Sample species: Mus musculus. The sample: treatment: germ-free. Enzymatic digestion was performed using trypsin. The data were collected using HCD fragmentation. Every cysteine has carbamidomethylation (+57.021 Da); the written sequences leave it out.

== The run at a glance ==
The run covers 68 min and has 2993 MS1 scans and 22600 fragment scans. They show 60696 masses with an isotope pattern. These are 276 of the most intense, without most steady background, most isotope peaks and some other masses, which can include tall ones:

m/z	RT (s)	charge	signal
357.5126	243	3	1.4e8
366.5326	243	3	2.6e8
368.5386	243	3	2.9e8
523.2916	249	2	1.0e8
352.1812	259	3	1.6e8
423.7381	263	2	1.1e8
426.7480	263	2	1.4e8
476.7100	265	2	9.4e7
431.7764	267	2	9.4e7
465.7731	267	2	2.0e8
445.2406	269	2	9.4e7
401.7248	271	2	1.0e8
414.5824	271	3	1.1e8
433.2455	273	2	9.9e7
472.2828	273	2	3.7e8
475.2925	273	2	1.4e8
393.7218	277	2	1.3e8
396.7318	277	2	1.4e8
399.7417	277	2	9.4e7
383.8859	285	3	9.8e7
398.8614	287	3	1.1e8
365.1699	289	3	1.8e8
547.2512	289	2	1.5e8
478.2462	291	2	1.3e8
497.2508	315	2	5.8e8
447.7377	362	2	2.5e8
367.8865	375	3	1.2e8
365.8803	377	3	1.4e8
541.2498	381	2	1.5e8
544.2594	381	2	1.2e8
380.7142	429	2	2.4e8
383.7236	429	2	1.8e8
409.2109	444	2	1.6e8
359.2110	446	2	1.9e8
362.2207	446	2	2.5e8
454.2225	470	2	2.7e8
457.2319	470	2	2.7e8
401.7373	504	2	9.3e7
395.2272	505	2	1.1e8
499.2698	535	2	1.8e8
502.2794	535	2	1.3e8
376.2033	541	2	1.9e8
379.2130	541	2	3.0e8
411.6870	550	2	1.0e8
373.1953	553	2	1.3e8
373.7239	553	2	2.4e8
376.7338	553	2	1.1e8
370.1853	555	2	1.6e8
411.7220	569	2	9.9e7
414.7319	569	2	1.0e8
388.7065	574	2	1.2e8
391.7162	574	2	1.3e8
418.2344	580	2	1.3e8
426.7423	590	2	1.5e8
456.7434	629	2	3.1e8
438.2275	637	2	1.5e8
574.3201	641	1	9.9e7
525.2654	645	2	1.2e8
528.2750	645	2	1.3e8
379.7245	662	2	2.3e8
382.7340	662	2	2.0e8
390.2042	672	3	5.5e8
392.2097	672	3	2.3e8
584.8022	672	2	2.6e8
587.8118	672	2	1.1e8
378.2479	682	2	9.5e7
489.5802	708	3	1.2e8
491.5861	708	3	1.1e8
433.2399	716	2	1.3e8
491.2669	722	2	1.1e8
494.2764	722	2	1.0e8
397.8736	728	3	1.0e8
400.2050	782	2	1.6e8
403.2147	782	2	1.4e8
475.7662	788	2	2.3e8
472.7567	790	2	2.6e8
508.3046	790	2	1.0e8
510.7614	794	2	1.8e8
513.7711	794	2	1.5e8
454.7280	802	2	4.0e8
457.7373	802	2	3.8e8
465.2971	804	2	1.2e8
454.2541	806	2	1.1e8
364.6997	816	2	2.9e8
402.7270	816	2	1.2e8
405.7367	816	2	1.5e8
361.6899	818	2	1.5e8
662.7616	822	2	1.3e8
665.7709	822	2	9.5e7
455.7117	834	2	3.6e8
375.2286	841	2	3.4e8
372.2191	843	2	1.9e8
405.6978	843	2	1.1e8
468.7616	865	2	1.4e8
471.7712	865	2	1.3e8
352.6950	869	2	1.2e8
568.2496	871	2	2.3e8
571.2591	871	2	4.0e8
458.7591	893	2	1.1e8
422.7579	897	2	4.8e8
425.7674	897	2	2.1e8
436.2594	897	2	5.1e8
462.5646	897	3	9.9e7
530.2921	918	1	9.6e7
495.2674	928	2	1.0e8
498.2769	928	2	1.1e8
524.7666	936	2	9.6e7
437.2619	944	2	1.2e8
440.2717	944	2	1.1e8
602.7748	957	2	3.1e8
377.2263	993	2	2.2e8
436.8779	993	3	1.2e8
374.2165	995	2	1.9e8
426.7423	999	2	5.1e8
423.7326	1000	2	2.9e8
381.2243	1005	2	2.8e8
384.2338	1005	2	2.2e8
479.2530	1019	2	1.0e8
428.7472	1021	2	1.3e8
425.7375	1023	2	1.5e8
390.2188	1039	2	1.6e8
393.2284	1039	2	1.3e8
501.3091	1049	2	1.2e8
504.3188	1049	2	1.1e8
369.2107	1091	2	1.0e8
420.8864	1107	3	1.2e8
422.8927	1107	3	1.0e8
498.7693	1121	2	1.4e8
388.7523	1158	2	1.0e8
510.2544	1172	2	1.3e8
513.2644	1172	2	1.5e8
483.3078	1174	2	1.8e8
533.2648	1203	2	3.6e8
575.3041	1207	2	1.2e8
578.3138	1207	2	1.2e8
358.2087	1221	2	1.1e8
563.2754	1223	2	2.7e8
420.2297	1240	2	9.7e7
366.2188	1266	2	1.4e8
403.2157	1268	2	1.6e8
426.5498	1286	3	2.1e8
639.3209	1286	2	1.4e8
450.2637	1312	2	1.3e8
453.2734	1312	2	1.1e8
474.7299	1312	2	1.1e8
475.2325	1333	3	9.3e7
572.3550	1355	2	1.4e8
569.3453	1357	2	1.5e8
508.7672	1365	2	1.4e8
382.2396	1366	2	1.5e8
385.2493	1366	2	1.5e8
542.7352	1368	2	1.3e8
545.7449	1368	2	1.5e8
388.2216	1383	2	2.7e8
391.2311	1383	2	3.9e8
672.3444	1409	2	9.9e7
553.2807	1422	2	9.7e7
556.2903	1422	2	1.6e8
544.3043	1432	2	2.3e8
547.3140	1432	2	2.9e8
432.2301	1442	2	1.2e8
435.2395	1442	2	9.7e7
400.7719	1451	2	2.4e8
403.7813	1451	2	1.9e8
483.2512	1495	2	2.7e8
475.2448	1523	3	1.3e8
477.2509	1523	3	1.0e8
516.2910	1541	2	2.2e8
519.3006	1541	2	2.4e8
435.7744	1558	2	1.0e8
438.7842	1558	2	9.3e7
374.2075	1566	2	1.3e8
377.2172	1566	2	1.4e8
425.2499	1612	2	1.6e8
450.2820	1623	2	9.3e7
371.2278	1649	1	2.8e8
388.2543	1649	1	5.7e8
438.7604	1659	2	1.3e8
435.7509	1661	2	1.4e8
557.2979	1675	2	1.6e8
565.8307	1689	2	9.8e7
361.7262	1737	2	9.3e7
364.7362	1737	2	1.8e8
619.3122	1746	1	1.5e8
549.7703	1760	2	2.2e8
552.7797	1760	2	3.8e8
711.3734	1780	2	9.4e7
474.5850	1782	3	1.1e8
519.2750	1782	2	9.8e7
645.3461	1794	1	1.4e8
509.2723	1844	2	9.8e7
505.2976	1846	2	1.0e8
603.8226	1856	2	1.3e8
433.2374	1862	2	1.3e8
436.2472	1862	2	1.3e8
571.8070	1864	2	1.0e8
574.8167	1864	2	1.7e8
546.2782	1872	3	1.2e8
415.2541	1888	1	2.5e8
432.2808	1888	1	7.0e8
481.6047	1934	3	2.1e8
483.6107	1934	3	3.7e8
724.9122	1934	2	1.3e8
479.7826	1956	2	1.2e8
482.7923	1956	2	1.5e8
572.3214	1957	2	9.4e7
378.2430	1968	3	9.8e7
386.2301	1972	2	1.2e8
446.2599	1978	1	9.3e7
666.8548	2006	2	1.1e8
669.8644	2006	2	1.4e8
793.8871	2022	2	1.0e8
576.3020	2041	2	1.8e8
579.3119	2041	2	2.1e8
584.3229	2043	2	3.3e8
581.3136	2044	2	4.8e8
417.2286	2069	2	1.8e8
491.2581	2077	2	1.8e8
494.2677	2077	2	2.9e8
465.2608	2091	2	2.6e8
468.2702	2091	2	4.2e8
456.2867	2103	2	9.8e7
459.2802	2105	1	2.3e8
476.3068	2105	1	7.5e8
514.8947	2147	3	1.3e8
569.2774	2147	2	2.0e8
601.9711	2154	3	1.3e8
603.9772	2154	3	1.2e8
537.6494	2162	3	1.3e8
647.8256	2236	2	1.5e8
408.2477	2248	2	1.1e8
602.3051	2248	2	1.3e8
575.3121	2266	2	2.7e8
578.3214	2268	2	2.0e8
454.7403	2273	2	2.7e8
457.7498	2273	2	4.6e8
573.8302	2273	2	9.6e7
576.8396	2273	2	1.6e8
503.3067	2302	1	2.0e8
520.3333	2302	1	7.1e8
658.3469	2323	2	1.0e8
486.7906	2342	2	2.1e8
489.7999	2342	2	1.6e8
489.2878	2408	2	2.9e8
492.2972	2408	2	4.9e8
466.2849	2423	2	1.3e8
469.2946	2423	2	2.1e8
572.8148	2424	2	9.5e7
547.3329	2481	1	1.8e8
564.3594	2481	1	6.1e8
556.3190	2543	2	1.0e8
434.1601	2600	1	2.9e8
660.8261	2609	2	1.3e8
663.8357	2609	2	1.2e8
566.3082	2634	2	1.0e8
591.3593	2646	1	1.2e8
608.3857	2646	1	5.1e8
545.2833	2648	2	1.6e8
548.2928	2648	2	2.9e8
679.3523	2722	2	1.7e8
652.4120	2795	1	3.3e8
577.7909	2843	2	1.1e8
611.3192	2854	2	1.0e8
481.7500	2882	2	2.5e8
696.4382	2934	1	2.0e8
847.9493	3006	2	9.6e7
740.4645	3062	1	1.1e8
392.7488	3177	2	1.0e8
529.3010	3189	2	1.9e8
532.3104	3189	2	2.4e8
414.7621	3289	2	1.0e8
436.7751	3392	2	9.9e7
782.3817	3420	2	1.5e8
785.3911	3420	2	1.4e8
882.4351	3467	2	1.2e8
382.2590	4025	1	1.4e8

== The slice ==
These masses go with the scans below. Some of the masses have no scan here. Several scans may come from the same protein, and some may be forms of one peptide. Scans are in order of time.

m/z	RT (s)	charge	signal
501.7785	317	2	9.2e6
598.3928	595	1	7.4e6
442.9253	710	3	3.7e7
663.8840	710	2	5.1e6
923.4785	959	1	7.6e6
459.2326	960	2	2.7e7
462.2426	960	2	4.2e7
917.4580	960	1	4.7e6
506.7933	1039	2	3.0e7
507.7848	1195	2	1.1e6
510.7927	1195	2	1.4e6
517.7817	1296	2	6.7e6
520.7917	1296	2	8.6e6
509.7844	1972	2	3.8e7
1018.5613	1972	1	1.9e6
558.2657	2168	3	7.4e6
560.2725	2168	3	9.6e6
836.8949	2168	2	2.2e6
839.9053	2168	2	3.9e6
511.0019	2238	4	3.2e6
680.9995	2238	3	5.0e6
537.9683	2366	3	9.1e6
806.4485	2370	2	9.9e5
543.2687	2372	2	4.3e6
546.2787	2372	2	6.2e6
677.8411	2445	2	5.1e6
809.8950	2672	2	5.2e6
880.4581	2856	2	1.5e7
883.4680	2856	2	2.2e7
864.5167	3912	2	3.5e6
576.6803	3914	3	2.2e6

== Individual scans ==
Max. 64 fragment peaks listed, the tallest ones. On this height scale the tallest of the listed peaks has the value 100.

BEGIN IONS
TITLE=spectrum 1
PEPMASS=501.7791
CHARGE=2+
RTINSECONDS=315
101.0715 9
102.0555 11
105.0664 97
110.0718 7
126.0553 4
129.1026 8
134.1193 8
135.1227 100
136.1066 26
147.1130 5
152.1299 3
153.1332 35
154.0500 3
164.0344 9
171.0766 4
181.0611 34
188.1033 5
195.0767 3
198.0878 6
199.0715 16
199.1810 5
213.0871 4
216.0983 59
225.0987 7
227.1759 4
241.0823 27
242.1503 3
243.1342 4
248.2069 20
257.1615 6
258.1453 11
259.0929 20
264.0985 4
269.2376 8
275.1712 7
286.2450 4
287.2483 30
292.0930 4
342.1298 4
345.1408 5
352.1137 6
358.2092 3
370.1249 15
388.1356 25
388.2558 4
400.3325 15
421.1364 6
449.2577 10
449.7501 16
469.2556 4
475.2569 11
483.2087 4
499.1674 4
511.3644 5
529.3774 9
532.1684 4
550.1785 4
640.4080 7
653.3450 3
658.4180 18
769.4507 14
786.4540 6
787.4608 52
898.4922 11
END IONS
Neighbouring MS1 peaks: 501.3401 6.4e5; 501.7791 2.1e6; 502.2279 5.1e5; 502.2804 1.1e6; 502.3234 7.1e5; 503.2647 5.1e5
Proposed sequence: SQEEELK(+6.02)K(+6.02)
Reliability: 99%
Matched peaks: 101.0715 imm(Q); 102.0555 imm(E); 135.1227 y1-H2O; 136.1066 y1-NH3; 153.1332 y1; 188.1033 a2; 198.0878 b2-H2O; 199.0715 b2-NH3; 216.0983 b2; 269.2376 y2-H2O; 287.2483 y2; 345.1408 b3; 370.1249 internal-EEE-H2O; 388.1356 internal-EEE; 400.3325 y3; 449.2577 y7-H2O++; 449.7501 y7-NH3++; 511.3644 y4-H2O; 529.3774 y4; 640.4080 y5-H2O; 658.4180 y5; 769.4507 y6-H2O; 787.4608 y6; 898.4922 y7-NH3

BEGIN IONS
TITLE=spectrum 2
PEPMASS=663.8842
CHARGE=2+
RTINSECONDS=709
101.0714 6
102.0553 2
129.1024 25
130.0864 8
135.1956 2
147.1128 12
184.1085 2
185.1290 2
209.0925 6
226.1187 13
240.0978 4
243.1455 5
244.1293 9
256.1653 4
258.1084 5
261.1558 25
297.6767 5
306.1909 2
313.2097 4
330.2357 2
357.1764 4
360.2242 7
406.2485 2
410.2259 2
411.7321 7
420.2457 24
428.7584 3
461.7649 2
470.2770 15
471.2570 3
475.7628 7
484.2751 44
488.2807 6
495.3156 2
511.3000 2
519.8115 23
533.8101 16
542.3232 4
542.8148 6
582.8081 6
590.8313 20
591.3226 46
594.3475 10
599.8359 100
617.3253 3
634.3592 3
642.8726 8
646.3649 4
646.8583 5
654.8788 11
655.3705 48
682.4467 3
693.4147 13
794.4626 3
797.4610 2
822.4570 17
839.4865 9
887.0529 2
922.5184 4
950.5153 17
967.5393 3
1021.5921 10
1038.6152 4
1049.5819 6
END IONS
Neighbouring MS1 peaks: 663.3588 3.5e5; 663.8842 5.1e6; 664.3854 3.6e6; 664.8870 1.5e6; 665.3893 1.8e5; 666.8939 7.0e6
Proposed sequence: RRNIAVEQVNK
Reliability: 99%
Matched peaks: 101.0714 imm(Q); 102.0553 imm(E); 129.1024 y1-H2O; 130.0864 y1-NH3; 147.1128 y1; 185.1290 internal-IA; 240.0978 internal-EQ-H2O; 243.1455 y2-H2O; 244.1293 y2-NH3; 258.1084 internal-EQ; 261.1558 y2; 297.6767 b5-NH3++; 306.1909 b5++; 313.2097 b2; 357.1764 internal-VEQ; 360.2242 y3; 410.2259 b3-NH3; 411.7321 b7-NH3++; 420.2457 b7++; 471.2570 y4-NH3; 475.7628 b8-NH3++; 484.2751 b8++; 488.2807 y4; 533.8101 b9++; 590.8313 b10++; 594.3475 b5-NH3; 617.3253 y5; 654.8788 parent-H2O++; 655.3705 parent-NH3++; 693.4147 b6-NH3; 822.4570 b7-NH3; 839.4865 b7; 950.5153 b8-NH3; 967.5393 b8; 1049.5819 b9-NH3

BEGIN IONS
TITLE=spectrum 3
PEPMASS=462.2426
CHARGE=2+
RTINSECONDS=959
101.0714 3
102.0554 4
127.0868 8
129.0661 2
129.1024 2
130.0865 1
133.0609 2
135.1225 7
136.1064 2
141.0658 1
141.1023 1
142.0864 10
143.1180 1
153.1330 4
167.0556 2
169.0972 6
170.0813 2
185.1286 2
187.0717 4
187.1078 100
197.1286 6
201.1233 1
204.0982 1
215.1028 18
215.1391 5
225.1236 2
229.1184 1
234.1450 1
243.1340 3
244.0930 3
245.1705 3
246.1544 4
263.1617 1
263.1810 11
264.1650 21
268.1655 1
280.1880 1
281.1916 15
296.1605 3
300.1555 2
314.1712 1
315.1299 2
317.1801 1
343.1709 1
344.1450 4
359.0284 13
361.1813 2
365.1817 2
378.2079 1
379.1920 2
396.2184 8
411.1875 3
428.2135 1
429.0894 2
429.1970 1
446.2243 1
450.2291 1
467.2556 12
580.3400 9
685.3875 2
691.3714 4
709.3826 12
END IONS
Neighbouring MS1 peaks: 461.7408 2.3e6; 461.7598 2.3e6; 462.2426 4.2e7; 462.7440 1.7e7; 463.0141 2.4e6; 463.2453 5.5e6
Proposed sequence: DVELADQK(+6.02)
Reliability: 99%
Matched peaks: 101.0714 imm(Q); 102.0554 imm(E); 135.1225 y1-H2O; 136.1064 y1-NH3; 153.1330 y1; 185.1286 internal-LA; 187.0717 internal-AD; 187.1078 a2; 201.1233 internal-VE-CO; 215.1028 b2; 215.1391 internal-EL-CO; 225.1236 y4-H2O++; 229.1184 internal-VE; 243.1340 internal-EL; 244.0930 internal-DQ; 263.1810 y2-H2O; 264.1650 y2-NH3; 281.1916 y2; 296.1605 internal-ELA-H2O; 300.1555 internal-LAD; 314.1712 internal-ELA; 315.1299 internal-ADQ; 344.1450 b3; 378.2079 y3-H2O; 379.1920 y3-NH3; 396.2184 y3; 428.2135 internal-LADQ; 429.1970 internal-ELAD; 450.2291 y4-NH3; 467.2556 y4; 580.3400 y5; 691.3714 y6-H2O; 709.3826 y6

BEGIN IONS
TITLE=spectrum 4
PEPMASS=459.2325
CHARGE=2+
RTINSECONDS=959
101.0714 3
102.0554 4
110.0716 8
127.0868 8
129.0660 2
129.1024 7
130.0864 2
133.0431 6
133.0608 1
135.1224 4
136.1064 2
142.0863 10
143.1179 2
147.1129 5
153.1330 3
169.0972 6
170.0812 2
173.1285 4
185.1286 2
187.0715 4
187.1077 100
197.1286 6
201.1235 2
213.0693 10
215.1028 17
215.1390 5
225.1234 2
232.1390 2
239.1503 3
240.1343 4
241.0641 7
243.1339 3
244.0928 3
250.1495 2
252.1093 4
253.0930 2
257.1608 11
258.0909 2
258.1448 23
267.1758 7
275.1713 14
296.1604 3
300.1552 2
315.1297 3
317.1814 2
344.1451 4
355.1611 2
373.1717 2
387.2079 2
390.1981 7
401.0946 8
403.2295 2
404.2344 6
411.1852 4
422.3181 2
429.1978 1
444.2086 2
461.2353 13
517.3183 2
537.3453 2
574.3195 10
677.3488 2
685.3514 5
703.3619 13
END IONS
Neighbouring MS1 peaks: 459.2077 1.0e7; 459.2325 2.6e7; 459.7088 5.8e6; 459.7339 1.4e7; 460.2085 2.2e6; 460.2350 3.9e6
Relative to scan 3, this peptide measures about 6.02 Da lighter. The peaks in common include that scan's b2 and b3. Moved by the same mass: that scan's y1 to 147.1129, y2 to 275.1713, y3 to 390.1981, y4 to 461.2353, y5 to 574.3195.
Proposed sequence: DVELADQK
Reliability: 99%
Matched peaks: 101.0714 imm(Q); 102.0554 imm(E); 129.1024 y1-H2O; 130.0864 y1-NH3; 147.1129 y1; 185.1286 internal-LA; 187.0715 internal-AD; 187.1077 a2; 215.1028 b2; 215.1390 internal-EL-CO; 225.1234 internal-EL-H2O; 243.1339 internal-EL; 244.0928 internal-DQ; 257.1608 y2-H2O; 258.1448 y2-NH3; 275.1713 y2; 300.1552 internal-LAD; 315.1297 internal-ADQ; 344.1451 b3; 373.1717 y3-NH3; 390.1981 y3; 429.1978 internal-ELAD; 444.2086 y4-NH3; 461.2353 y4; 574.3195 y5; 685.3514 y6-H2O; 703.3619 y6

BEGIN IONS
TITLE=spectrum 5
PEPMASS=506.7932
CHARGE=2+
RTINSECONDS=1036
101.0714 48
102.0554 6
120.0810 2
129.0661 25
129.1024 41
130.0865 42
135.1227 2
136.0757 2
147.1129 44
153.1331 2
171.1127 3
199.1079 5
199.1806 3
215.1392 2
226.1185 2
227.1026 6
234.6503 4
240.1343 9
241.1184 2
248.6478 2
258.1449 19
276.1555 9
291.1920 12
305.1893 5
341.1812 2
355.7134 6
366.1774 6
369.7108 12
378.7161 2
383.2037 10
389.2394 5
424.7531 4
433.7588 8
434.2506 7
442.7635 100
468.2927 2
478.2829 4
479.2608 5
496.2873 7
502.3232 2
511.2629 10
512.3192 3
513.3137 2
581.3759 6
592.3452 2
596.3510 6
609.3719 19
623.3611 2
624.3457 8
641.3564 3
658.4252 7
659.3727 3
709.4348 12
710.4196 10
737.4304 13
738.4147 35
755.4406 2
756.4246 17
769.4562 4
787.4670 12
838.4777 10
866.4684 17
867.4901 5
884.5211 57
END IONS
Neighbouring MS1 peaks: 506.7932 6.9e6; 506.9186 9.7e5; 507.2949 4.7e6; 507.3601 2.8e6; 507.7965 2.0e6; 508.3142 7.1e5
Proposed sequence: GAPERILEK
Reliability: 99%
Matched peaks: 101.0714 a2; 102.0554 imm(E); 129.0661 b2; 129.1024 y1-H2O; 130.0865 y1-NH3; 147.1129 y1; 199.1079 internal-PE-CO; 226.1185 b3; 227.1026 internal-PE; 258.1449 y2-H2O; 276.1555 y2; 383.2037 internal-PER; 389.2394 y3; 433.7588 y7-H2O++; 434.2506 y7-NH3++; 442.7635 y7++; 478.2829 y8++; 496.2873 internal-PERI; 502.3232 y4; 511.2629 b5; 512.3192 internal-ERIL; 596.3510 a6; 609.3719 internal-PERIL; 624.3457 b6; 658.4252 y5; 709.4348 a7; 737.4304 b7; 738.4147 internal-PERILE; 769.4562 y6-H2O; 787.4670 y6; 838.4777 a8; 866.4684 b8; 867.4901 y7-NH3; 884.5211 y7

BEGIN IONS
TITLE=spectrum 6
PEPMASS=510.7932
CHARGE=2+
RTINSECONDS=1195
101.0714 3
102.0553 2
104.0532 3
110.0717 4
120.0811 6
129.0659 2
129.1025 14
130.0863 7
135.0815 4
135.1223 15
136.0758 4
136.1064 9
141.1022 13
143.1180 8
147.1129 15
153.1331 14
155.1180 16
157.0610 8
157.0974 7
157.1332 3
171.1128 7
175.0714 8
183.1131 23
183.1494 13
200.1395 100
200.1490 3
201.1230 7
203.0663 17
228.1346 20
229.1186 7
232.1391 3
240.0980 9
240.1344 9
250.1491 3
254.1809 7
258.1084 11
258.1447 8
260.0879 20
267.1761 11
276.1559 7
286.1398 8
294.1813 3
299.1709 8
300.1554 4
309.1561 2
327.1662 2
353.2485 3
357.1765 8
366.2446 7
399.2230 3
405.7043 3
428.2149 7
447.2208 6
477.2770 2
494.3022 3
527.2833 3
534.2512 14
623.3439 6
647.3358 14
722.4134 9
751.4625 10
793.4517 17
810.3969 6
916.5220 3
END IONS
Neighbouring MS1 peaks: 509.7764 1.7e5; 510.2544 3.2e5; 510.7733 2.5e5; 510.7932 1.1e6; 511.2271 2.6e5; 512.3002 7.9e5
Proposed sequence: NIAVEQVNK(+6.02)
Reliability: 99%
Matched peaks: 101.0714 imm(Q); 102.0553 imm(E); 135.1223 y1-H2O; 136.1064 y1-NH3; 153.1331 y1; 200.1395 a2; 228.1346 b2; 250.1491 y2-NH3; 267.1761 y2; 299.1709 b3; 300.1554 internal-AVE; 357.1765 internal-VEQ; 366.2446 y3; 428.2149 internal-AVEQ; 477.2770 y4-NH3; 494.3022 y4; 527.2833 b5; 623.3439 y5; 722.4134 y6; 793.4517 y7

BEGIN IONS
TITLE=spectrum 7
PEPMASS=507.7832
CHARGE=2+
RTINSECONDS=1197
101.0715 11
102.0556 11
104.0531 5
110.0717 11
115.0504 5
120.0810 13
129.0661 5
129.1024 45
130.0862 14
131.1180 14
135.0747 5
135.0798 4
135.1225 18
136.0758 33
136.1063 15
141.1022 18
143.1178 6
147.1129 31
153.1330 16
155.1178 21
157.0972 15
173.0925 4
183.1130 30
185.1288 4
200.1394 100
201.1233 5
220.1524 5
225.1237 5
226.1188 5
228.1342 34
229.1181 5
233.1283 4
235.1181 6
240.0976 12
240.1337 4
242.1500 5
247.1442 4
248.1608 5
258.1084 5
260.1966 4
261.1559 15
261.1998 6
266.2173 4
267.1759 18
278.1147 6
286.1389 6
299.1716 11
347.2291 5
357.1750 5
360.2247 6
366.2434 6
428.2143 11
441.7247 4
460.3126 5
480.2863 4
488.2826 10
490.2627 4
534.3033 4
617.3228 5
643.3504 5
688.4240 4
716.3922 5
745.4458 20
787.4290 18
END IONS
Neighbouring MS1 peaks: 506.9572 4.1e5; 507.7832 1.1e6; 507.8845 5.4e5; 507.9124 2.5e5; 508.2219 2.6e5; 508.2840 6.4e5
Compared with scan 6, the neutral mass is about 6.02 Da lighter. The peaks in common include that scan's b2 and b3. Shifted by that mass: scan 6's y1 to 147.1129, y2 to 261.1559, y3 to 360.2247, y4 to 488.2826, y5 to 617.3228.
Proposed sequence: NIAVEQVNK
Reliability: 99%
Matched peaks: 101.0715 imm(Q); 102.0556 imm(E); 129.1024 y1-H2O; 130.0862 y1-NH3; 147.1129 y1; 200.1394 a2; 228.1342 b2; 261.1559 y2; 299.1716 b3; 357.1750 internal-VEQ; 360.2247 y3; 428.2143 internal-AVEQ; 488.2826 y4; 617.3228 y5; 716.3922 y6; 787.4290 y7

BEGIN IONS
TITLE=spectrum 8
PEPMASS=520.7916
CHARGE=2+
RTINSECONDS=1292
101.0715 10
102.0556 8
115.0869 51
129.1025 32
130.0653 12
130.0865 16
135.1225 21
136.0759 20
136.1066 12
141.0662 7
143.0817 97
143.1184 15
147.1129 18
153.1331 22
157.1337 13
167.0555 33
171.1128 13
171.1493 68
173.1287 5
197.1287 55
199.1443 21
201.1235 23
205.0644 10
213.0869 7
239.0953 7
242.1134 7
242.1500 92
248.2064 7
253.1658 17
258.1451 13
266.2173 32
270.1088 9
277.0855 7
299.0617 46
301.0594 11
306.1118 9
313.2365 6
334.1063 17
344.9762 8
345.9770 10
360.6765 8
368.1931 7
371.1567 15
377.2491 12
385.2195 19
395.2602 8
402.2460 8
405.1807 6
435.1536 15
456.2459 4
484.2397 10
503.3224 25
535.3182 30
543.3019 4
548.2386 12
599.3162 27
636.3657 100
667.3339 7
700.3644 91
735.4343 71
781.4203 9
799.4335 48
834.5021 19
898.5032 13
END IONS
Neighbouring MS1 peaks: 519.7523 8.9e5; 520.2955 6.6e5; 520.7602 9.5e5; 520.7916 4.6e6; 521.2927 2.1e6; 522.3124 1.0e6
Proposed sequence: AAVVTGM(+15.99)ELK(+6.02)
Reliability: 99%
Matched peaks: 102.0556 imm(E); 115.0869 a2; 135.1225 y1-H2O; 136.1066 y1-NH3; 143.0817 b2; 153.1331 y1; 242.1500 b3; 248.2064 y2-H2O; 258.1451 internal-VTG; 266.2173 y2; 306.1118 internal-TGM(+15.99); 334.1063 internal-GM(+15.99)E; 377.2491 y3-H2O; 395.2602 y3; 405.1807 internal-VTGM(+15.99); 435.1536 internal-TGM(+15.99)E; 535.3182 y5-CH4SO; 599.3162 y5; 636.3657 y6-CH4SO; 700.3644 y6; 735.4343 y7-CH4SO; 781.4203 y7-H2O; 799.4335 y7; 834.5021 y8-CH4SO; 898.5032 y8

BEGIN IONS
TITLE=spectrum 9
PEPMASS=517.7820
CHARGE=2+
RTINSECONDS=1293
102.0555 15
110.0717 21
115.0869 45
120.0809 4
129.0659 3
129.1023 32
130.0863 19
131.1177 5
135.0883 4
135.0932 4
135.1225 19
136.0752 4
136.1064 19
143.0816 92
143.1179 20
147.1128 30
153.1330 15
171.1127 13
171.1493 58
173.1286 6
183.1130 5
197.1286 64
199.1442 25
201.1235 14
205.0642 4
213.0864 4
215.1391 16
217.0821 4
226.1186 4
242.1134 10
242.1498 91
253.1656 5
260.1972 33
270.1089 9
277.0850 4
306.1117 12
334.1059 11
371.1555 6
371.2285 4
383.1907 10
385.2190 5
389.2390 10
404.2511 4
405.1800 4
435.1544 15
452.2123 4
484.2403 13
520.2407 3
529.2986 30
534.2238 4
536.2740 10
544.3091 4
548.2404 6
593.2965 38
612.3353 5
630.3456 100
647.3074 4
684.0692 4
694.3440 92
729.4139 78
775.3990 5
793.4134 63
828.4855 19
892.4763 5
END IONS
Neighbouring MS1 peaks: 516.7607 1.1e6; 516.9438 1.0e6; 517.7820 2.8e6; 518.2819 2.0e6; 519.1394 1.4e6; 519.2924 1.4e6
Compared with scan 8, this peptide measures about 6.02 Da lighter. The peaks in common include scan 8's b2 and b3. Moved by the same mass: scan 8's y1 to 147.1128, y2 to 260.1972, y3 to 389.2390, y5 to 593.2965, y6 to 694.3440.
Proposed sequence: AAVVTGM(+15.99)ELK
Reliability: 99%
Matched peaks: 102.0555 imm(E); 115.0869 a2; 129.1023 y1-H2O; 130.0863 y1-NH3; 143.0816 b2; 143.1179 internal-AV-CO; 147.1128 y1; 171.1127 internal-AV; 171.1493 internal-VV-CO; 173.1286 internal-VT-CO; 183.1130 internal-VT-H2O; 199.1442 internal-VV; 201.1235 internal-VT; 205.0642 internal-GM(+15.99); 242.1498 b3; 260.1972 y2; 277.0850 internal-M(+15.99)E; 306.1117 internal-TGM(+15.99); 334.1059 internal-GM(+15.99)E; 371.2285 y3-H2O; 389.2390 y3; 405.1800 internal-VTGM(+15.99); 435.1544 internal-TGM(+15.99)E; 529.2986 y5-CH4SO; 536.2740 y4; 593.2965 y5; 630.3456 y6-CH4SO; 694.3440 y6; 729.4139 y7-CH4SO; 775.3990 y7-H2O; 793.4134 y7; 828.4855 y8-CH4SO; 892.4763 y8

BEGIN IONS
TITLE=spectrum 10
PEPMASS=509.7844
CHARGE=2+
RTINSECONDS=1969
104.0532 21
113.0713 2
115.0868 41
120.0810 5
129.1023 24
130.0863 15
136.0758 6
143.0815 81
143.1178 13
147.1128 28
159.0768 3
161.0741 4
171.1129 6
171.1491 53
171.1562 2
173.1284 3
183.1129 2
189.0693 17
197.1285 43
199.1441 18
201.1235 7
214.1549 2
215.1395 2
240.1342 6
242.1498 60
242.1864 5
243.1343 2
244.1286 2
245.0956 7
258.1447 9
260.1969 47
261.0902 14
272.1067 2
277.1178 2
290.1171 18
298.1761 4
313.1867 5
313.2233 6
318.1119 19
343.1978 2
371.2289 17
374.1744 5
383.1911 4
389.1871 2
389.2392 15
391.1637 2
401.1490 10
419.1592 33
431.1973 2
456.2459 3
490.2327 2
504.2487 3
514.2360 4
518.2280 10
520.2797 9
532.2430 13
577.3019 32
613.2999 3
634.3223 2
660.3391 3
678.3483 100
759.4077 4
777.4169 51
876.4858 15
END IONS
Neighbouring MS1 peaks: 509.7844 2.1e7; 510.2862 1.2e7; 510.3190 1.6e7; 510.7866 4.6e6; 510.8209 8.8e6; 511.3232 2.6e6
Relative to scan 9, this peptide measures about 16.00 Da lighter. Recurring here: that scan's b2, b3, y1, y2 and y3. Shifted by that mass: that scan's y4 to 520.2797, y5 to 577.3019, y6 to 678.3483, y7 to 777.4169, y8 to 876.4858.
Proposed sequence: AAVVTGMELK
Reliability: 99%
Matched peaks: 104.0532 imm(M); 115.0868 a2; 129.1023 y1-H2O; 130.0863 y1-NH3; 143.0815 b2; 143.1178 internal-AV-CO; 147.1128 y1; 159.0768 internal-TG; 161.0741 internal-GM-CO; 171.1129 internal-AV; 171.1491 internal-VV-CO; 173.1284 internal-VT-CO; 183.1129 internal-VT-H2O; 189.0693 internal-GM; 199.1441 internal-VV; 201.1235 internal-VT; 214.1549 a3; 215.1395 internal-EL-CO; 240.1342 internal-VTG-H2O; 242.1498 b3; 242.1864 y2-H2O; 243.1343 internal-EL; 258.1447 internal-VTG; 260.1969 y2; 261.0902 internal-ME; 272.1067 internal-TGM-H2O; 290.1171 internal-TGM; 318.1119 internal-GME; 371.2289 y3-H2O; 374.1744 internal-MEL; 389.1871 internal-VTGM; 389.2392 y3; 419.1592 internal-TGME; 431.1973 internal-GMEL; 520.2797 y4; 577.3019 y5; 660.3391 y6-H2O; 678.3483 y6; 759.4077 y7-H2O; 777.4169 y7; 876.4858 y8

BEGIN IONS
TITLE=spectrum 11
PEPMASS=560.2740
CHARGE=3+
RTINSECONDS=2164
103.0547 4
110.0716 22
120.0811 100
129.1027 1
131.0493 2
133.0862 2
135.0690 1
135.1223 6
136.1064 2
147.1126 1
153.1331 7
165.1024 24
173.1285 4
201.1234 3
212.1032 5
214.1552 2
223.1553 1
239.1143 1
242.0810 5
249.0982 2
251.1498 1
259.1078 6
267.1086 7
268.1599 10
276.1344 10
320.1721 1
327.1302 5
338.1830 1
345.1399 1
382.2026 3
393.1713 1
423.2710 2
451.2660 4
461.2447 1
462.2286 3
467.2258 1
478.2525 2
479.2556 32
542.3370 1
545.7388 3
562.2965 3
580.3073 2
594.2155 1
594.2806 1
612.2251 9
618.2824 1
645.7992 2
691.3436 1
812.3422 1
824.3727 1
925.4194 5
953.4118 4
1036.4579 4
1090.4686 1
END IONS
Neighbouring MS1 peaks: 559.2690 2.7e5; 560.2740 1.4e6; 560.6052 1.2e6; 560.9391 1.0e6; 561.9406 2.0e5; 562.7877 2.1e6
Proposed sequence: FQLSIHETEDPNDK(+6.02)
Reliability: 99%
Matched peaks: 110.0716 imm(H); 120.0811 imm(F); 135.1223 y1-H2O; 136.1064 y1-NH3; 153.1331 y1; 173.1285 internal-LS-CO; 201.1234 internal-LS; 212.1032 internal-PN; 223.1553 internal-IH-CO; 239.1143 internal-HE-CO; 249.0982 internal-HE-H2O; 251.1498 internal-IH; 259.1078 b2-NH3; 267.1086 internal-HE; 268.1599 y2; 276.1344 b2; 320.1721 internal-SIH-H2O; 327.1302 internal-DPN; 338.1830 internal-SIH; 382.2026 y3; 451.2660 internal-LSIH; 461.2447 y4-H2O; 462.2286 y4-NH3; 467.2258 internal-SIHE; 479.2556 y4; 545.7388 y9++; 594.2806 y5; 645.7992 y11++; 824.3727 y7; 953.4118 y8; 1090.4686 y9

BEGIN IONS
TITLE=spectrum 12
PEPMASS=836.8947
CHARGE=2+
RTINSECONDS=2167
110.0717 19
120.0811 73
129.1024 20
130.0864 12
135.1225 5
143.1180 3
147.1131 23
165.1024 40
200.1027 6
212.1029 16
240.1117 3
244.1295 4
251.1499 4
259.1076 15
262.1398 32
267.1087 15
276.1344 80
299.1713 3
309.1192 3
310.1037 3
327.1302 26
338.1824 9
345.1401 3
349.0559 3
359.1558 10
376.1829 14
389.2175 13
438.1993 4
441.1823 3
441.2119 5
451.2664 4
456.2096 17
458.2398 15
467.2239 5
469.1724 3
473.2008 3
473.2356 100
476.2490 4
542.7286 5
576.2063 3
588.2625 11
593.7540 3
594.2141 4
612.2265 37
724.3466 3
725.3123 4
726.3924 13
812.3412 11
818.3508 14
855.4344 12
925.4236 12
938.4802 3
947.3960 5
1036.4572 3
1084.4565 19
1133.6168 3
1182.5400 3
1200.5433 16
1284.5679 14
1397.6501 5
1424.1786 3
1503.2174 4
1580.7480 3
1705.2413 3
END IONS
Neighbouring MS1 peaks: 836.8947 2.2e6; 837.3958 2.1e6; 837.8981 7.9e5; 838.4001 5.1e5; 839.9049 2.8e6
Against scan 11, the neutral mass is about 6.03 Da lighter. The peaks in common include that scan's b2. Shifted by that mass: scan 11's y1 to 147.1131, y2 to 262.1398, y3 to 376.1829, y4 to 473.2356, y5 to 588.2625.
Proposed sequence: FQLSIHETEDPNDK
Reliability: 99%
Matched peaks: 110.0717 imm(H); 120.0811 imm(F); 129.1024 y1-H2O; 130.0864 y1-NH3; 147.1131 y1; 212.1029 internal-PN; 244.1295 y2-H2O; 251.1499 internal-IH; 259.1076 b2-NH3; 262.1398 y2; 267.1087 internal-HE; 276.1344 b2; 327.1302 internal-DPN; 338.1824 internal-SIH; 359.1558 y3-NH3; 376.1829 y3; 389.2175 b3; 451.2664 internal-LSIH; 456.2096 y4-NH3; 458.2398 b4-H2O; 467.2239 internal-SIHE; 473.2356 y4; 476.2490 b4; 542.7286 y9++; 588.2625 y5; 726.3924 b6; 818.3508 y7; 855.4344 b7; 938.4802 b8-H2O; 947.3960 y8; 1084.4565 y9; 1182.5400 b10-H2O; 1200.5433 b10; 1284.5679 y11; 1397.6501 y12

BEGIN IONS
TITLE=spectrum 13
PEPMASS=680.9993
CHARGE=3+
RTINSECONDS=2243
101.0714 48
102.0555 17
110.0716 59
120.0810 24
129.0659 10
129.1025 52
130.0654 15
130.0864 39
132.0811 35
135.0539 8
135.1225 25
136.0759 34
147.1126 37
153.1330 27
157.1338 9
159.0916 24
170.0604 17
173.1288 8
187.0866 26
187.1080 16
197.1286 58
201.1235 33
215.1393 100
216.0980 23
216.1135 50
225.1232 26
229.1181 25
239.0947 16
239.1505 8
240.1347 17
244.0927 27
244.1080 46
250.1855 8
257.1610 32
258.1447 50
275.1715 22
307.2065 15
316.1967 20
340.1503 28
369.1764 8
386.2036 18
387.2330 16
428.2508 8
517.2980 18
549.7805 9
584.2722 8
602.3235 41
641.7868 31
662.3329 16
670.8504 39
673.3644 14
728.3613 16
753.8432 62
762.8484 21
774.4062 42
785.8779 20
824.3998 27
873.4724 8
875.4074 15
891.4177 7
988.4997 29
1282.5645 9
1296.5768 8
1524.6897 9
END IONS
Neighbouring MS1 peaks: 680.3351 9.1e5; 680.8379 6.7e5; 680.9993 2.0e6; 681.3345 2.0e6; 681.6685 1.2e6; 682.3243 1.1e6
Proposed sequence: ELDLDDHRLSNTDLEQK
Reliability: 90%
Matched peaks: 101.0714 imm(Q); 102.0555 a1; 110.0716 imm(H); 129.1025 y1-H2O; 130.0864 y1-NH3; 147.1126 y1; 173.1288 internal-LS-CO; 201.1235 internal-LS; 215.1393 a2; 216.0980 internal-NT; 225.1232 b2-H2O; 229.1181 internal-LD; 257.1610 y2-H2O; 258.1447 y2-NH3; 275.1715 y2; 340.1503 b3-H2O; 386.2036 y3-H2O; 517.2980 y4; 602.3235 y10++; 662.3329 y11-NH3++; 670.8504 y11++; 728.3613 y12++; 753.8432 b13-H2O++; 762.8484 b13++; 785.8779 y13++; 875.4074 b15-NH3++; 891.4177 y15-NH3++; 1524.6897 b13

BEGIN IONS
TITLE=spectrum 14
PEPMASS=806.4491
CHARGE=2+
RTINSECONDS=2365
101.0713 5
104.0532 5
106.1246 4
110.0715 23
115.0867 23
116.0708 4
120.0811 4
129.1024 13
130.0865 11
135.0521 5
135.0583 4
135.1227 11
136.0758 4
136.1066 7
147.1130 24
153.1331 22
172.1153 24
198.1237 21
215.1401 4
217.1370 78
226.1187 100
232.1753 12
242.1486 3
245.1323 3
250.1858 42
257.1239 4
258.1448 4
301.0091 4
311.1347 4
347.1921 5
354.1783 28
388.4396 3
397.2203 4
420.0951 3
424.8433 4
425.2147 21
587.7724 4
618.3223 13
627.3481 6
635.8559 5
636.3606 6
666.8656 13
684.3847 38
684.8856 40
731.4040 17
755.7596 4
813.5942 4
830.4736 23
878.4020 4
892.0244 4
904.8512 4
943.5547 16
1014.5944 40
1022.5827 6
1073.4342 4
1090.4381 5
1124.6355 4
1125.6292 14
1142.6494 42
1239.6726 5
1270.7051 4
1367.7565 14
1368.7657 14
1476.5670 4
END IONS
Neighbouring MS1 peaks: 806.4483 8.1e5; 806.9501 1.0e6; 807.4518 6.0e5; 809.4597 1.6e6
Proposed sequence: MIPQQALVIRDAEK
Reliability: 99%
Matched peaks: 101.0713 imm(Q); 104.0532 imm(M); 129.1024 y1-H2O; 130.0865 y1-NH3; 147.1130 y1; 198.1237 internal-PQ-CO; 217.1370 a2; 226.1187 internal-PQ; 245.1323 b2; 257.1239 internal-QQ; 258.1448 y2-H2O; 347.1921 y3; 354.1783 internal-PQQ; 425.2147 internal-PQQA; 618.3223 y5; 627.3481 y11-NH3++; 635.8559 y11++; 636.3606 y11++ M+1; 684.3847 y12++; 684.8856 y12++ M+1; 731.4040 y6; 830.4736 y7; 943.5547 y8; 1014.5944 y9; 1124.6355 y10-H2O; 1125.6292 y10-NH3; 1142.6494 y10; 1270.7051 y11; 1367.7565 y12; 1368.7657 y12 M+1

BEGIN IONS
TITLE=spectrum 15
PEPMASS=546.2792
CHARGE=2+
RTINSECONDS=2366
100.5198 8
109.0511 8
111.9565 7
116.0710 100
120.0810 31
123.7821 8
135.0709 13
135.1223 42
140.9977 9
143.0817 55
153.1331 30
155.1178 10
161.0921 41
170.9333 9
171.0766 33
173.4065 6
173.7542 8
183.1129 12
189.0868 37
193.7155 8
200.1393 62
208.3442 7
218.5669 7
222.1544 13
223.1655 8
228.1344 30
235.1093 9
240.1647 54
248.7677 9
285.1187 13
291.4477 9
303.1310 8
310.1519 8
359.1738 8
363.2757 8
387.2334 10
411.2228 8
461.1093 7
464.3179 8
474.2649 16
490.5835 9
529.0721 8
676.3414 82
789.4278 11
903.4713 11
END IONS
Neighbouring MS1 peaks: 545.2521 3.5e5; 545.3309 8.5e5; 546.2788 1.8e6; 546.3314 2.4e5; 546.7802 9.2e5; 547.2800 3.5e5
Proposed sequence: STNIMASFSK(+6.02)
Reliability: 99%
Matched peaks: 120.0810 imm(F); 135.1223 y1-H2O; 153.1331 y1; 161.0921 a2; 171.0766 b2-H2O; 189.0868 b2; 200.1393 internal-NI-CO; 222.1544 y2-H2O; 228.1344 internal-NI; 235.1093 internal-SF; 240.1647 y2; 285.1187 b3-H2O; 303.1310 b3; 359.1738 internal-NIM; 387.2334 y3; 474.2649 y4; 676.3414 y6; 789.4278 y7; 903.4713 y8

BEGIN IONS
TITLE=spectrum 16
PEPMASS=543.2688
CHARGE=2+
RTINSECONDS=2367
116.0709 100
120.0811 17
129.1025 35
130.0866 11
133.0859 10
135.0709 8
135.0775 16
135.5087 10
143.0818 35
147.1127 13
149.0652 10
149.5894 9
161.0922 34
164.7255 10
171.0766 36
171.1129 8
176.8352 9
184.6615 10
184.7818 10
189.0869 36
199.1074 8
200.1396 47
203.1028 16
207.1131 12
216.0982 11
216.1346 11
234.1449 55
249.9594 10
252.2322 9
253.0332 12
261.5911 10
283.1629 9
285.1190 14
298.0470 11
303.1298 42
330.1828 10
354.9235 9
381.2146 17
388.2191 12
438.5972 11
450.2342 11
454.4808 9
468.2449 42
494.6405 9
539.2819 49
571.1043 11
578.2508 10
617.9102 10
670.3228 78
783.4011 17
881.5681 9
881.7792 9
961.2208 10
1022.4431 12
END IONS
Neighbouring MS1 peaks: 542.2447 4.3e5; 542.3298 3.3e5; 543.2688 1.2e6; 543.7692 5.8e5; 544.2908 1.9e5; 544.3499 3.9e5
Against scan 15, the neutral mass is about 6.02 Da lighter. The peaks in common include that scan's b2 and b3. Shifted by that mass: that scan's y1 to 147.1127, y2 to 234.1449, y3 to 381.2146, y4 to 468.2449, y6 to 670.3228.
Proposed sequence: STNIMASFSK
Reliability: 99%
Matched peaks: 120.0811 imm(F); 129.1025 y1-H2O; 130.0866 y1-NH3; 147.1127 y1; 161.0922 a2; 171.0766 b2-H2O; 189.0869 b2; 216.0982 internal-TN; 216.1346 y2-H2O; 234.1449 y2; 285.1190 b3-H2O; 303.1298 b3; 381.2146 y3; 450.2342 y4-H2O; 468.2449 y4; 539.2819 y5; 670.3228 y6; 783.4011 y7

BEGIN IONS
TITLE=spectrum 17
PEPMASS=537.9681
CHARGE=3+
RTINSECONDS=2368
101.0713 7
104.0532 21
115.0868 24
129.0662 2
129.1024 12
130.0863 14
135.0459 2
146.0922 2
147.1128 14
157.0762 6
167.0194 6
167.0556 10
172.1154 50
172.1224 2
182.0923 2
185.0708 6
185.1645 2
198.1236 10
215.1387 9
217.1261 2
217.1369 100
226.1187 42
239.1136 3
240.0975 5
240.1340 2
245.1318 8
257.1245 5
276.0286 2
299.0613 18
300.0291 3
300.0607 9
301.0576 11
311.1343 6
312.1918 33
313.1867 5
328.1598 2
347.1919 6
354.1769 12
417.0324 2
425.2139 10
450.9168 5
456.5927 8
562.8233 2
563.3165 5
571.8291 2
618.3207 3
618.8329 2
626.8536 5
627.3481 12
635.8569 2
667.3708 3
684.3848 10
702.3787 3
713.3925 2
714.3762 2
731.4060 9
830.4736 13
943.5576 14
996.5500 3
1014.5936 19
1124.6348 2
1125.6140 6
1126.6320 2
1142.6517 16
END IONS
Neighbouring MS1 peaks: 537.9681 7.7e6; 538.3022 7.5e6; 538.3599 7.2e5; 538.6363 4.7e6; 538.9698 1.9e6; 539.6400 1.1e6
The same neutral mass as scan 14, at another charge and at about the same time. Recurring here: scan 14's y5, y6, y7, y8, y9, y10, y11++ and y12++.
Proposed sequence: MIPQQALVIRDAEK
Reliability: 99%
Matched peaks: 101.0713 imm(Q); 104.0532 imm(M); 129.1024 y1-H2O; 130.0863 y1-NH3; 147.1128 y1; 198.1236 internal-PQ-CO; 217.1369 a2; 226.1187 internal-PQ; 245.1318 b2; 257.1245 internal-QQ; 313.1867 internal-QAL; 328.1598 internal-QQA; 347.1919 y3; 354.1769 internal-PQQ; 425.2139 internal-PQQA; 456.5927 y12+++; 562.8233 y10-H2O++; 563.3165 y10-NH3++; 571.8291 y10++; 618.3207 y5; 626.8536 y11-H2O++; 627.3481 y11-NH3++; 635.8569 y11++; 684.3848 y12++; 713.3925 y6-H2O; 714.3762 y6-NH3; 731.4060 y6; 830.4736 y7; 943.5576 y8; 1014.5936 y9; 1124.6348 y10-H2O; 1142.6517 y10

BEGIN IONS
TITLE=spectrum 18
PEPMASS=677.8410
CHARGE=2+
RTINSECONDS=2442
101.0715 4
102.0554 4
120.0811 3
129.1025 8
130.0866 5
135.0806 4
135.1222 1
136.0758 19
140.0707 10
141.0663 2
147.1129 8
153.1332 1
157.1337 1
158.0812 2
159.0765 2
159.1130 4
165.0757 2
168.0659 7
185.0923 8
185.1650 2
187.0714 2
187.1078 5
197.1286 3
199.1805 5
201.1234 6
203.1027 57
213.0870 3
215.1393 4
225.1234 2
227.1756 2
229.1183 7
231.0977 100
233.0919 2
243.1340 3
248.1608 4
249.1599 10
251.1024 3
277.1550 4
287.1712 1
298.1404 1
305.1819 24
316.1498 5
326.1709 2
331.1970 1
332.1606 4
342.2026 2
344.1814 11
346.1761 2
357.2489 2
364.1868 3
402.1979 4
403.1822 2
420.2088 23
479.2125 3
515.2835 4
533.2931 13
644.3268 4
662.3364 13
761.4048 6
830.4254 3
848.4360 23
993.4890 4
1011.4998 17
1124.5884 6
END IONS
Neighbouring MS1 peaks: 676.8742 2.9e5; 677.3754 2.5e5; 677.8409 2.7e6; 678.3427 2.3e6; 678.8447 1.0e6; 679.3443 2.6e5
Proposed sequence: TEIYSVELN(+0.98)GTK
Reliability: 99%
Matched peaks: 102.0554 imm(E); 129.1025 y1-H2O; 130.0866 y1-NH3; 136.0758 imm(Y); 141.0663 internal-GT-H2O; 147.1129 y1; 159.0765 internal-GT; 159.1130 internal-SV-CO; 187.1078 internal-SV; 201.1234 internal-VE-CO; 203.1027 a2; 213.0870 b2-H2O; 215.1393 internal-EI-CO; 225.1234 internal-EI-H2O; 229.1183 internal-VE; 231.0977 b2; 233.0919 internal-YS-H2O; 243.1340 internal-EI; 248.1608 y2; 249.1599 internal-IY-CO; 251.1024 internal-YS; 277.1550 internal-IY; 287.1712 y3-H2O; 298.1404 internal-SVE-H2O; 305.1819 y3; 316.1498 internal-SVE; 326.1709 b3-H2O; 342.2026 internal-VEL; 344.1814 b3; 346.1761 internal-IYS-H2O; 364.1868 internal-IYS; 402.1979 y4-H2O; 403.1822 y4-NH3; 420.2088 y4; 479.2125 internal-YSVE; 515.2835 y5-H2O; 533.2931 y5; 644.3268 y6-H2O; 662.3364 y6; 761.4048 y7; 830.4254 y8-H2O; 848.4360 y8; 993.4890 y9-H2O; 1011.4998 y9; 1124.5884 y10

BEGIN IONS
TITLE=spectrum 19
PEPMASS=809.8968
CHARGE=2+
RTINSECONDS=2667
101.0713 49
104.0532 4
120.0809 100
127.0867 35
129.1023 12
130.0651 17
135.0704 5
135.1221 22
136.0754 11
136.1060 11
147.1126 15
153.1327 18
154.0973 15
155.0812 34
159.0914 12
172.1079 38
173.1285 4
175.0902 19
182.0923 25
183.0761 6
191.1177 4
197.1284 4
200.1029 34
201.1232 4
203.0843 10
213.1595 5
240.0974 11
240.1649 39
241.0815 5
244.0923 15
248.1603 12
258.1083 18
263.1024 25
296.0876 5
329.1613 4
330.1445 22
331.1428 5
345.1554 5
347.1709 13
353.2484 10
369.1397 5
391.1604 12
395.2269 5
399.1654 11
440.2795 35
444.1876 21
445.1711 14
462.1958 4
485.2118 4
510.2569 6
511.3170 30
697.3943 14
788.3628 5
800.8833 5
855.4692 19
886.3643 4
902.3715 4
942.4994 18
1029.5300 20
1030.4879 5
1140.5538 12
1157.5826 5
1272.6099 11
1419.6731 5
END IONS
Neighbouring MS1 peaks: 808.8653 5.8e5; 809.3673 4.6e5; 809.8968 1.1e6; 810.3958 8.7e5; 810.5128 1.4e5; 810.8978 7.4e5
Proposed sequence: QAFDQSSGTWASLSK(+6.02)
Reliability: 99%
Matched peaks: 101.0713 a1; 120.0809 imm(F); 135.1221 y1-H2O; 136.1060 y1-NH3; 153.1327 y1; 159.0914 imm(W); 172.1079 a2; 173.1285 internal-SL-CO; 182.0923 b2-H2O; 183.0761 b2-NH3; 200.1029 b2; 201.1232 internal-SL; 240.1649 y2; 244.0923 internal-DQ; 263.1024 internal-FD; 329.1613 b3-H2O; 330.1445 b3-NH3; 345.1554 internal-GTW; 347.1709 b3; 353.2484 y3; 391.1604 internal-FDQ; 440.2795 y4; 444.1876 b4-H2O; 445.1711 b4-NH3; 462.1958 b4; 511.3170 y5; 697.3943 y6; 800.8833 parent-H2O++; 855.4692 y8; 942.4994 y9; 1029.5300 y10; 1140.5538 y11-NH3; 1157.5826 y11; 1272.6099 y12; 1419.6731 y13

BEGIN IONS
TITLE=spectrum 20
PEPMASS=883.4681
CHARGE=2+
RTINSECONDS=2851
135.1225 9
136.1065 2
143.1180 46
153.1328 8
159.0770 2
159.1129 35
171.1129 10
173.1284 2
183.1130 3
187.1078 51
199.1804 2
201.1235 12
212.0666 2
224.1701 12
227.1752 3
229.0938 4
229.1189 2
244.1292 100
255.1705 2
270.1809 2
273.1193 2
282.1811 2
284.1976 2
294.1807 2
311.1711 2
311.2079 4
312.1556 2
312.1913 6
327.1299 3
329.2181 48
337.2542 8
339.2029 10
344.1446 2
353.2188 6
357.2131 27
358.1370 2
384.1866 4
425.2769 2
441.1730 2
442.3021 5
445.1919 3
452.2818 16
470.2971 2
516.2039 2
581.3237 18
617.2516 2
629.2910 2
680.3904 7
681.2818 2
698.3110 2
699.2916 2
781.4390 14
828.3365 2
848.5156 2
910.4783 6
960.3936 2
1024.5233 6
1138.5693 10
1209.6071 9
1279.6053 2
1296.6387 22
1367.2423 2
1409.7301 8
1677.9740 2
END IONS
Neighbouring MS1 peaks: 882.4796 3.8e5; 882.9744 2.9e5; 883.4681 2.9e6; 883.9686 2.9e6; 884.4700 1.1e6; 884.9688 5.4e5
Proposed sequence: SVGIISANNETVEDIAK(+6.02)
Reliability: 99%
Matched peaks: 135.1225 y1-H2O; 136.1065 y1-NH3; 143.1180 internal-GI-CO; 153.1328 y1; 159.0770 internal-SA; 159.1129 a2; 171.1129 internal-GI; 173.1284 internal-IS-CO; 183.1130 internal-IS-H2O; 187.1078 b2; 199.1804 internal-II-CO; 201.1235 internal-IS; 224.1701 y2; 227.1752 internal-II; 229.0938 internal-NN; 229.1189 internal-VE; 244.1292 b3; 270.1809 internal-VGI; 273.1193 internal-SAN; 284.1976 internal-GII; 329.2181 a4; 337.2542 y3; 339.2029 b4-H2O; 344.1446 internal-VED; 357.2131 b4; 358.1370 internal-NNE; 442.3021 a5; 445.1919 internal-TVED; 452.2818 y4; 470.2971 b5; 581.3237 y5; 680.3904 y6; 781.4390 y7; 910.4783 y8; 1024.5233 y9; 1138.5693 y10; 1209.6071 y11; 1279.6053 y12-NH3; 1296.6387 y12; 1409.7301 y13

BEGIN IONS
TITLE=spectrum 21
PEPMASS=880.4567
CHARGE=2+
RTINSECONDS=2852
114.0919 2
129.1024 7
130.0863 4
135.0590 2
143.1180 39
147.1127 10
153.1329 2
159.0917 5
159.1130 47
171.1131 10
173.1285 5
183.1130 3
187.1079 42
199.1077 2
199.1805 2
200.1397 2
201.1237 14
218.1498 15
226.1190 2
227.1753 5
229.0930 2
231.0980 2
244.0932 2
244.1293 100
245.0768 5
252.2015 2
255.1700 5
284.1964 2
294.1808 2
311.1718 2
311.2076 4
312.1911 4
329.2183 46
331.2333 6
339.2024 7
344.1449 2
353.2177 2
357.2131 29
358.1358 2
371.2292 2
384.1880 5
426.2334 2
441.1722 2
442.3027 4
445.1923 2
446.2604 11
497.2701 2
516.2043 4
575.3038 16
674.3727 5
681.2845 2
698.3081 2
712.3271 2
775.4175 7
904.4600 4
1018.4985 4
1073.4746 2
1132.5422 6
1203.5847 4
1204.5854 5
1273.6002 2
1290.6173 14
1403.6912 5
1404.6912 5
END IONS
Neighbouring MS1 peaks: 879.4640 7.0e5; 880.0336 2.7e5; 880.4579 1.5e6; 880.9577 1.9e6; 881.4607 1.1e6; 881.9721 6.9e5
Against scan 20, this peptide measures about 6.02 Da lighter. Shared peaks include that scan's b2, b3 and b4. Moved by the same mass: that scan's y1 to 147.1127, y2 to 218.1498, y3 to 331.2333, y4 to 446.2604, y5 to 575.3038.
Proposed sequence: SVGIISANNETVEDIAK
Reliability: 99%
Matched peaks: 129.1024 y1-H2O; 130.0863 y1-NH3; 143.1180 internal-GI-CO; 147.1127 y1; 159.1130 a2; 171.1131 internal-GI; 187.1079 b2; 199.1805 internal-II-CO; 200.1397 y2-H2O; 201.1237 y2-NH3; 218.1498 y2; 226.1190 b3-H2O; 227.1753 internal-II; 229.0930 internal-NN; 231.0980 internal-ET; 244.0932 internal-NE; 244.1293 b3; 245.0768 internal-ED; 284.1964 internal-GII; 329.2183 a4; 331.2333 y3; 339.2024 b4-H2O; 344.1449 internal-VED; 357.2131 b4; 358.1358 internal-NNE; 371.2292 internal-GIIS; 445.1923 internal-TVED; 446.2604 y4; 575.3038 y5; 674.3727 y6; 775.4175 y7; 904.4600 y8; 1018.4985 y9; 1132.5422 y10; 1203.5847 y11; 1204.5854 y11 M+1; 1273.6002 y12-NH3; 1290.6173 y12; 1403.6912 y13; 1404.6912 y13 M+1

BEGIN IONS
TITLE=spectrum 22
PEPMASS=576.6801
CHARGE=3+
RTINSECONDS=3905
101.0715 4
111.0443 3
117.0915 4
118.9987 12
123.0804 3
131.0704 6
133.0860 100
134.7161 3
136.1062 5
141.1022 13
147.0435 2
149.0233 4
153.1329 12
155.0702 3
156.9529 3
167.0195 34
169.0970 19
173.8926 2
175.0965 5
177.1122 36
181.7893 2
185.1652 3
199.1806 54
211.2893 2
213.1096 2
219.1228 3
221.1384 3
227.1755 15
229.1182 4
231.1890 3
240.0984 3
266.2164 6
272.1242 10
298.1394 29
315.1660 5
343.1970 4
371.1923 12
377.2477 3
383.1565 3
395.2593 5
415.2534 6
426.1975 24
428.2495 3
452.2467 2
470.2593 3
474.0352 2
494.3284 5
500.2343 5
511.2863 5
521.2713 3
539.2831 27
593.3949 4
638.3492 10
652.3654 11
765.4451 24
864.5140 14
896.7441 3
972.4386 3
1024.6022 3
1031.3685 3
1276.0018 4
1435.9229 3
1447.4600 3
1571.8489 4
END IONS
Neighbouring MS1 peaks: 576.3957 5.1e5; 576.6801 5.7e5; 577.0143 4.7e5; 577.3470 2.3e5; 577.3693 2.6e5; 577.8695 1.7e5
Proposed sequence: IIPAEQLVVGDVVEIK(+6.02)
Reliability: 99%
Matched peaks: 101.0715 imm(Q); 136.1062 y1-NH3; 153.1329 y1; 199.1806 a2; 227.1755 b2; 266.2164 y2; 272.1242 internal-VGD; 298.1394 internal-PAE; 371.1923 internal-EQL; 377.2477 b4-H2O; 395.2593 b4; 426.1975 internal-PAEQ; 470.2593 internal-EQLV; 494.3284 y4; 539.2831 internal-PAEQL; 593.3949 y5; 638.3492 internal-PAEQLV; 652.3654 b6; 765.4451 b7; 864.5140 b8

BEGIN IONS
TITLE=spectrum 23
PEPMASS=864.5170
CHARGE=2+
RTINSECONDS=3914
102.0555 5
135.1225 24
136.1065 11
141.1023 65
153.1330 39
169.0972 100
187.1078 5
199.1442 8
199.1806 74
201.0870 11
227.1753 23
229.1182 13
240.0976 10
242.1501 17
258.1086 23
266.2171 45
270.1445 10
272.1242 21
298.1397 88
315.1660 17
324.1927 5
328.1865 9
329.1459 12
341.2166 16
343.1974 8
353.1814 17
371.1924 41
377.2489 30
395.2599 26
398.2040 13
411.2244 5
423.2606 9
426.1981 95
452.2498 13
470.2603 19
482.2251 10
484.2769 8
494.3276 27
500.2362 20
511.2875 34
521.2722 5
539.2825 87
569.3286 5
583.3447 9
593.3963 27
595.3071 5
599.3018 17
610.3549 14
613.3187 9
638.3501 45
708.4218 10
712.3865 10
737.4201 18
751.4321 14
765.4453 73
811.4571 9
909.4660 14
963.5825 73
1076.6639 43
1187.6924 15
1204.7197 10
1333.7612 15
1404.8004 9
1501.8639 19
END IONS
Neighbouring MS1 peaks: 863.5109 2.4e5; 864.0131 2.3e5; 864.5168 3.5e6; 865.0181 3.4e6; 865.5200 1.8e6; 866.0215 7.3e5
The same neutral mass as scan 22, in a different charge state and at about the same time. Recurring here: scan 22's b2, b4, b7, y1, y2, y4 and y5.
Proposed sequence: IIPAEQLVVGDVVEIK(+6.02)
Reliability: 99%
Matched peaks: 102.0555 imm(E); 135.1225 y1-H2O; 136.1065 y1-NH3; 153.1330 y1; 199.1806 a2; 227.1753 b2; 266.2171 y2; 272.1242 internal-VGD; 298.1397 internal-PAE; 328.1865 internal-VVE; 329.1459 internal-AEQ; 341.2166 internal-QLV; 353.1814 internal-EQL-H2O; 371.1924 internal-EQL; 377.2489 b4-H2O; 395.2599 b4; 411.2244 internal-IPAE; 426.1981 internal-PAEQ; 470.2603 internal-EQLV; 494.3276 y4; 539.2825 internal-PAEQL; 593.3963 y5; 638.3501 internal-PAEQLV; 708.4218 y6; 751.4321 y14++; 765.4453 b7; 963.5825 b9; 1076.6639 y10; 1187.6924 y11-NH3; 1204.7197 y11; 1333.7612 b13; 1404.8004 y13; 1501.8639 y14

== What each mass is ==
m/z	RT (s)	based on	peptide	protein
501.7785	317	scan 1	SQEEELK(+6.02)K(+6.02)	Atp12a
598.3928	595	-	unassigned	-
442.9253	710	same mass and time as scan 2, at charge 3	RRNIAVEQVNK	Atp12a
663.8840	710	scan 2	RRNIAVEQVNK	Atp12a
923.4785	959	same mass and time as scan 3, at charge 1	DVELADQK(+6.02)	Atp12a
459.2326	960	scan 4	DVELADQK	Atp12a
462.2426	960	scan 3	DVELADQK(+6.02)	Atp12a
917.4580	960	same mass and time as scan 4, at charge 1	DVELADQK	Atp12a
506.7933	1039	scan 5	GAPERILEK	Atp12a
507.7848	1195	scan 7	NIAVEQVNK	Atp12a
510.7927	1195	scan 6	NIAVEQVNK(+6.02)	Atp12a
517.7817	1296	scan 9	AAVVTGM(+15.99)ELK	Atp12a
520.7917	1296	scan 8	AAVVTGM(+15.99)ELK(+6.02)	Atp12a
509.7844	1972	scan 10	AAVVTGMELK	Atp12a
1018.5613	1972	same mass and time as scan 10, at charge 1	AAVVTGMELK	Atp12a
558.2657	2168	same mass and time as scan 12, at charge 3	FQLSIHETEDPNDK	Atp12a
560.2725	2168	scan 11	FQLSIHETEDPNDK(+6.02)	Atp12a
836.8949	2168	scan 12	FQLSIHETEDPNDK	Atp12a
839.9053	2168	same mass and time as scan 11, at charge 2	FQLSIHETEDPNDK(+6.02)	Atp12a
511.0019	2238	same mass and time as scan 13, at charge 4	ELDLDDHRLSNTDLEQK	Atp12a
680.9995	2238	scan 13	ELDLDDHRLSNTDLEQK	Atp12a
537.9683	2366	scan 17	MIPQQALVIRDAEK	Atp12a
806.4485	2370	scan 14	MIPQQALVIRDAEK	Atp12a
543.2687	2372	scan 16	STNIMASFSK	Atp12a
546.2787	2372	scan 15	STNIMASFSK(+6.02)	Atp12a
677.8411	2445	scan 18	TEIYSVELN(+0.98)GTK	Atp12a
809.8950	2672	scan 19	QAFDQSSGTWASLSK(+6.02)	Atp12a
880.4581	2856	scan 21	SVGIISANNETVEDIAK	Atp12a
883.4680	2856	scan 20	SVGIISANNETVEDIAK(+6.02)	Atp12a
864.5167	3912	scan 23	IIPAEQLVVGDVVEIK(+6.02)	Atp12a
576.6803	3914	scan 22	IIPAEQLVVGDVVEIK(+6.02)	Atp12a

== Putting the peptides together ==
- Scans 1, 2, 3, 4, 5, 6, 7, 8, 9, 10, 11, 12, 13, 14, 15, 16, 17, 18, 19, 20, 21, 22 and 23: 14 peptides of Potassium-transporting ATPase alpha chain 2 (Atp12a, Q9Z1W8). These scans cover residues 5-24, 42-66, 165-188, 190-205, 420-434, 499-512, 520-528, 641-668 and 673-682 of its 1035 residues.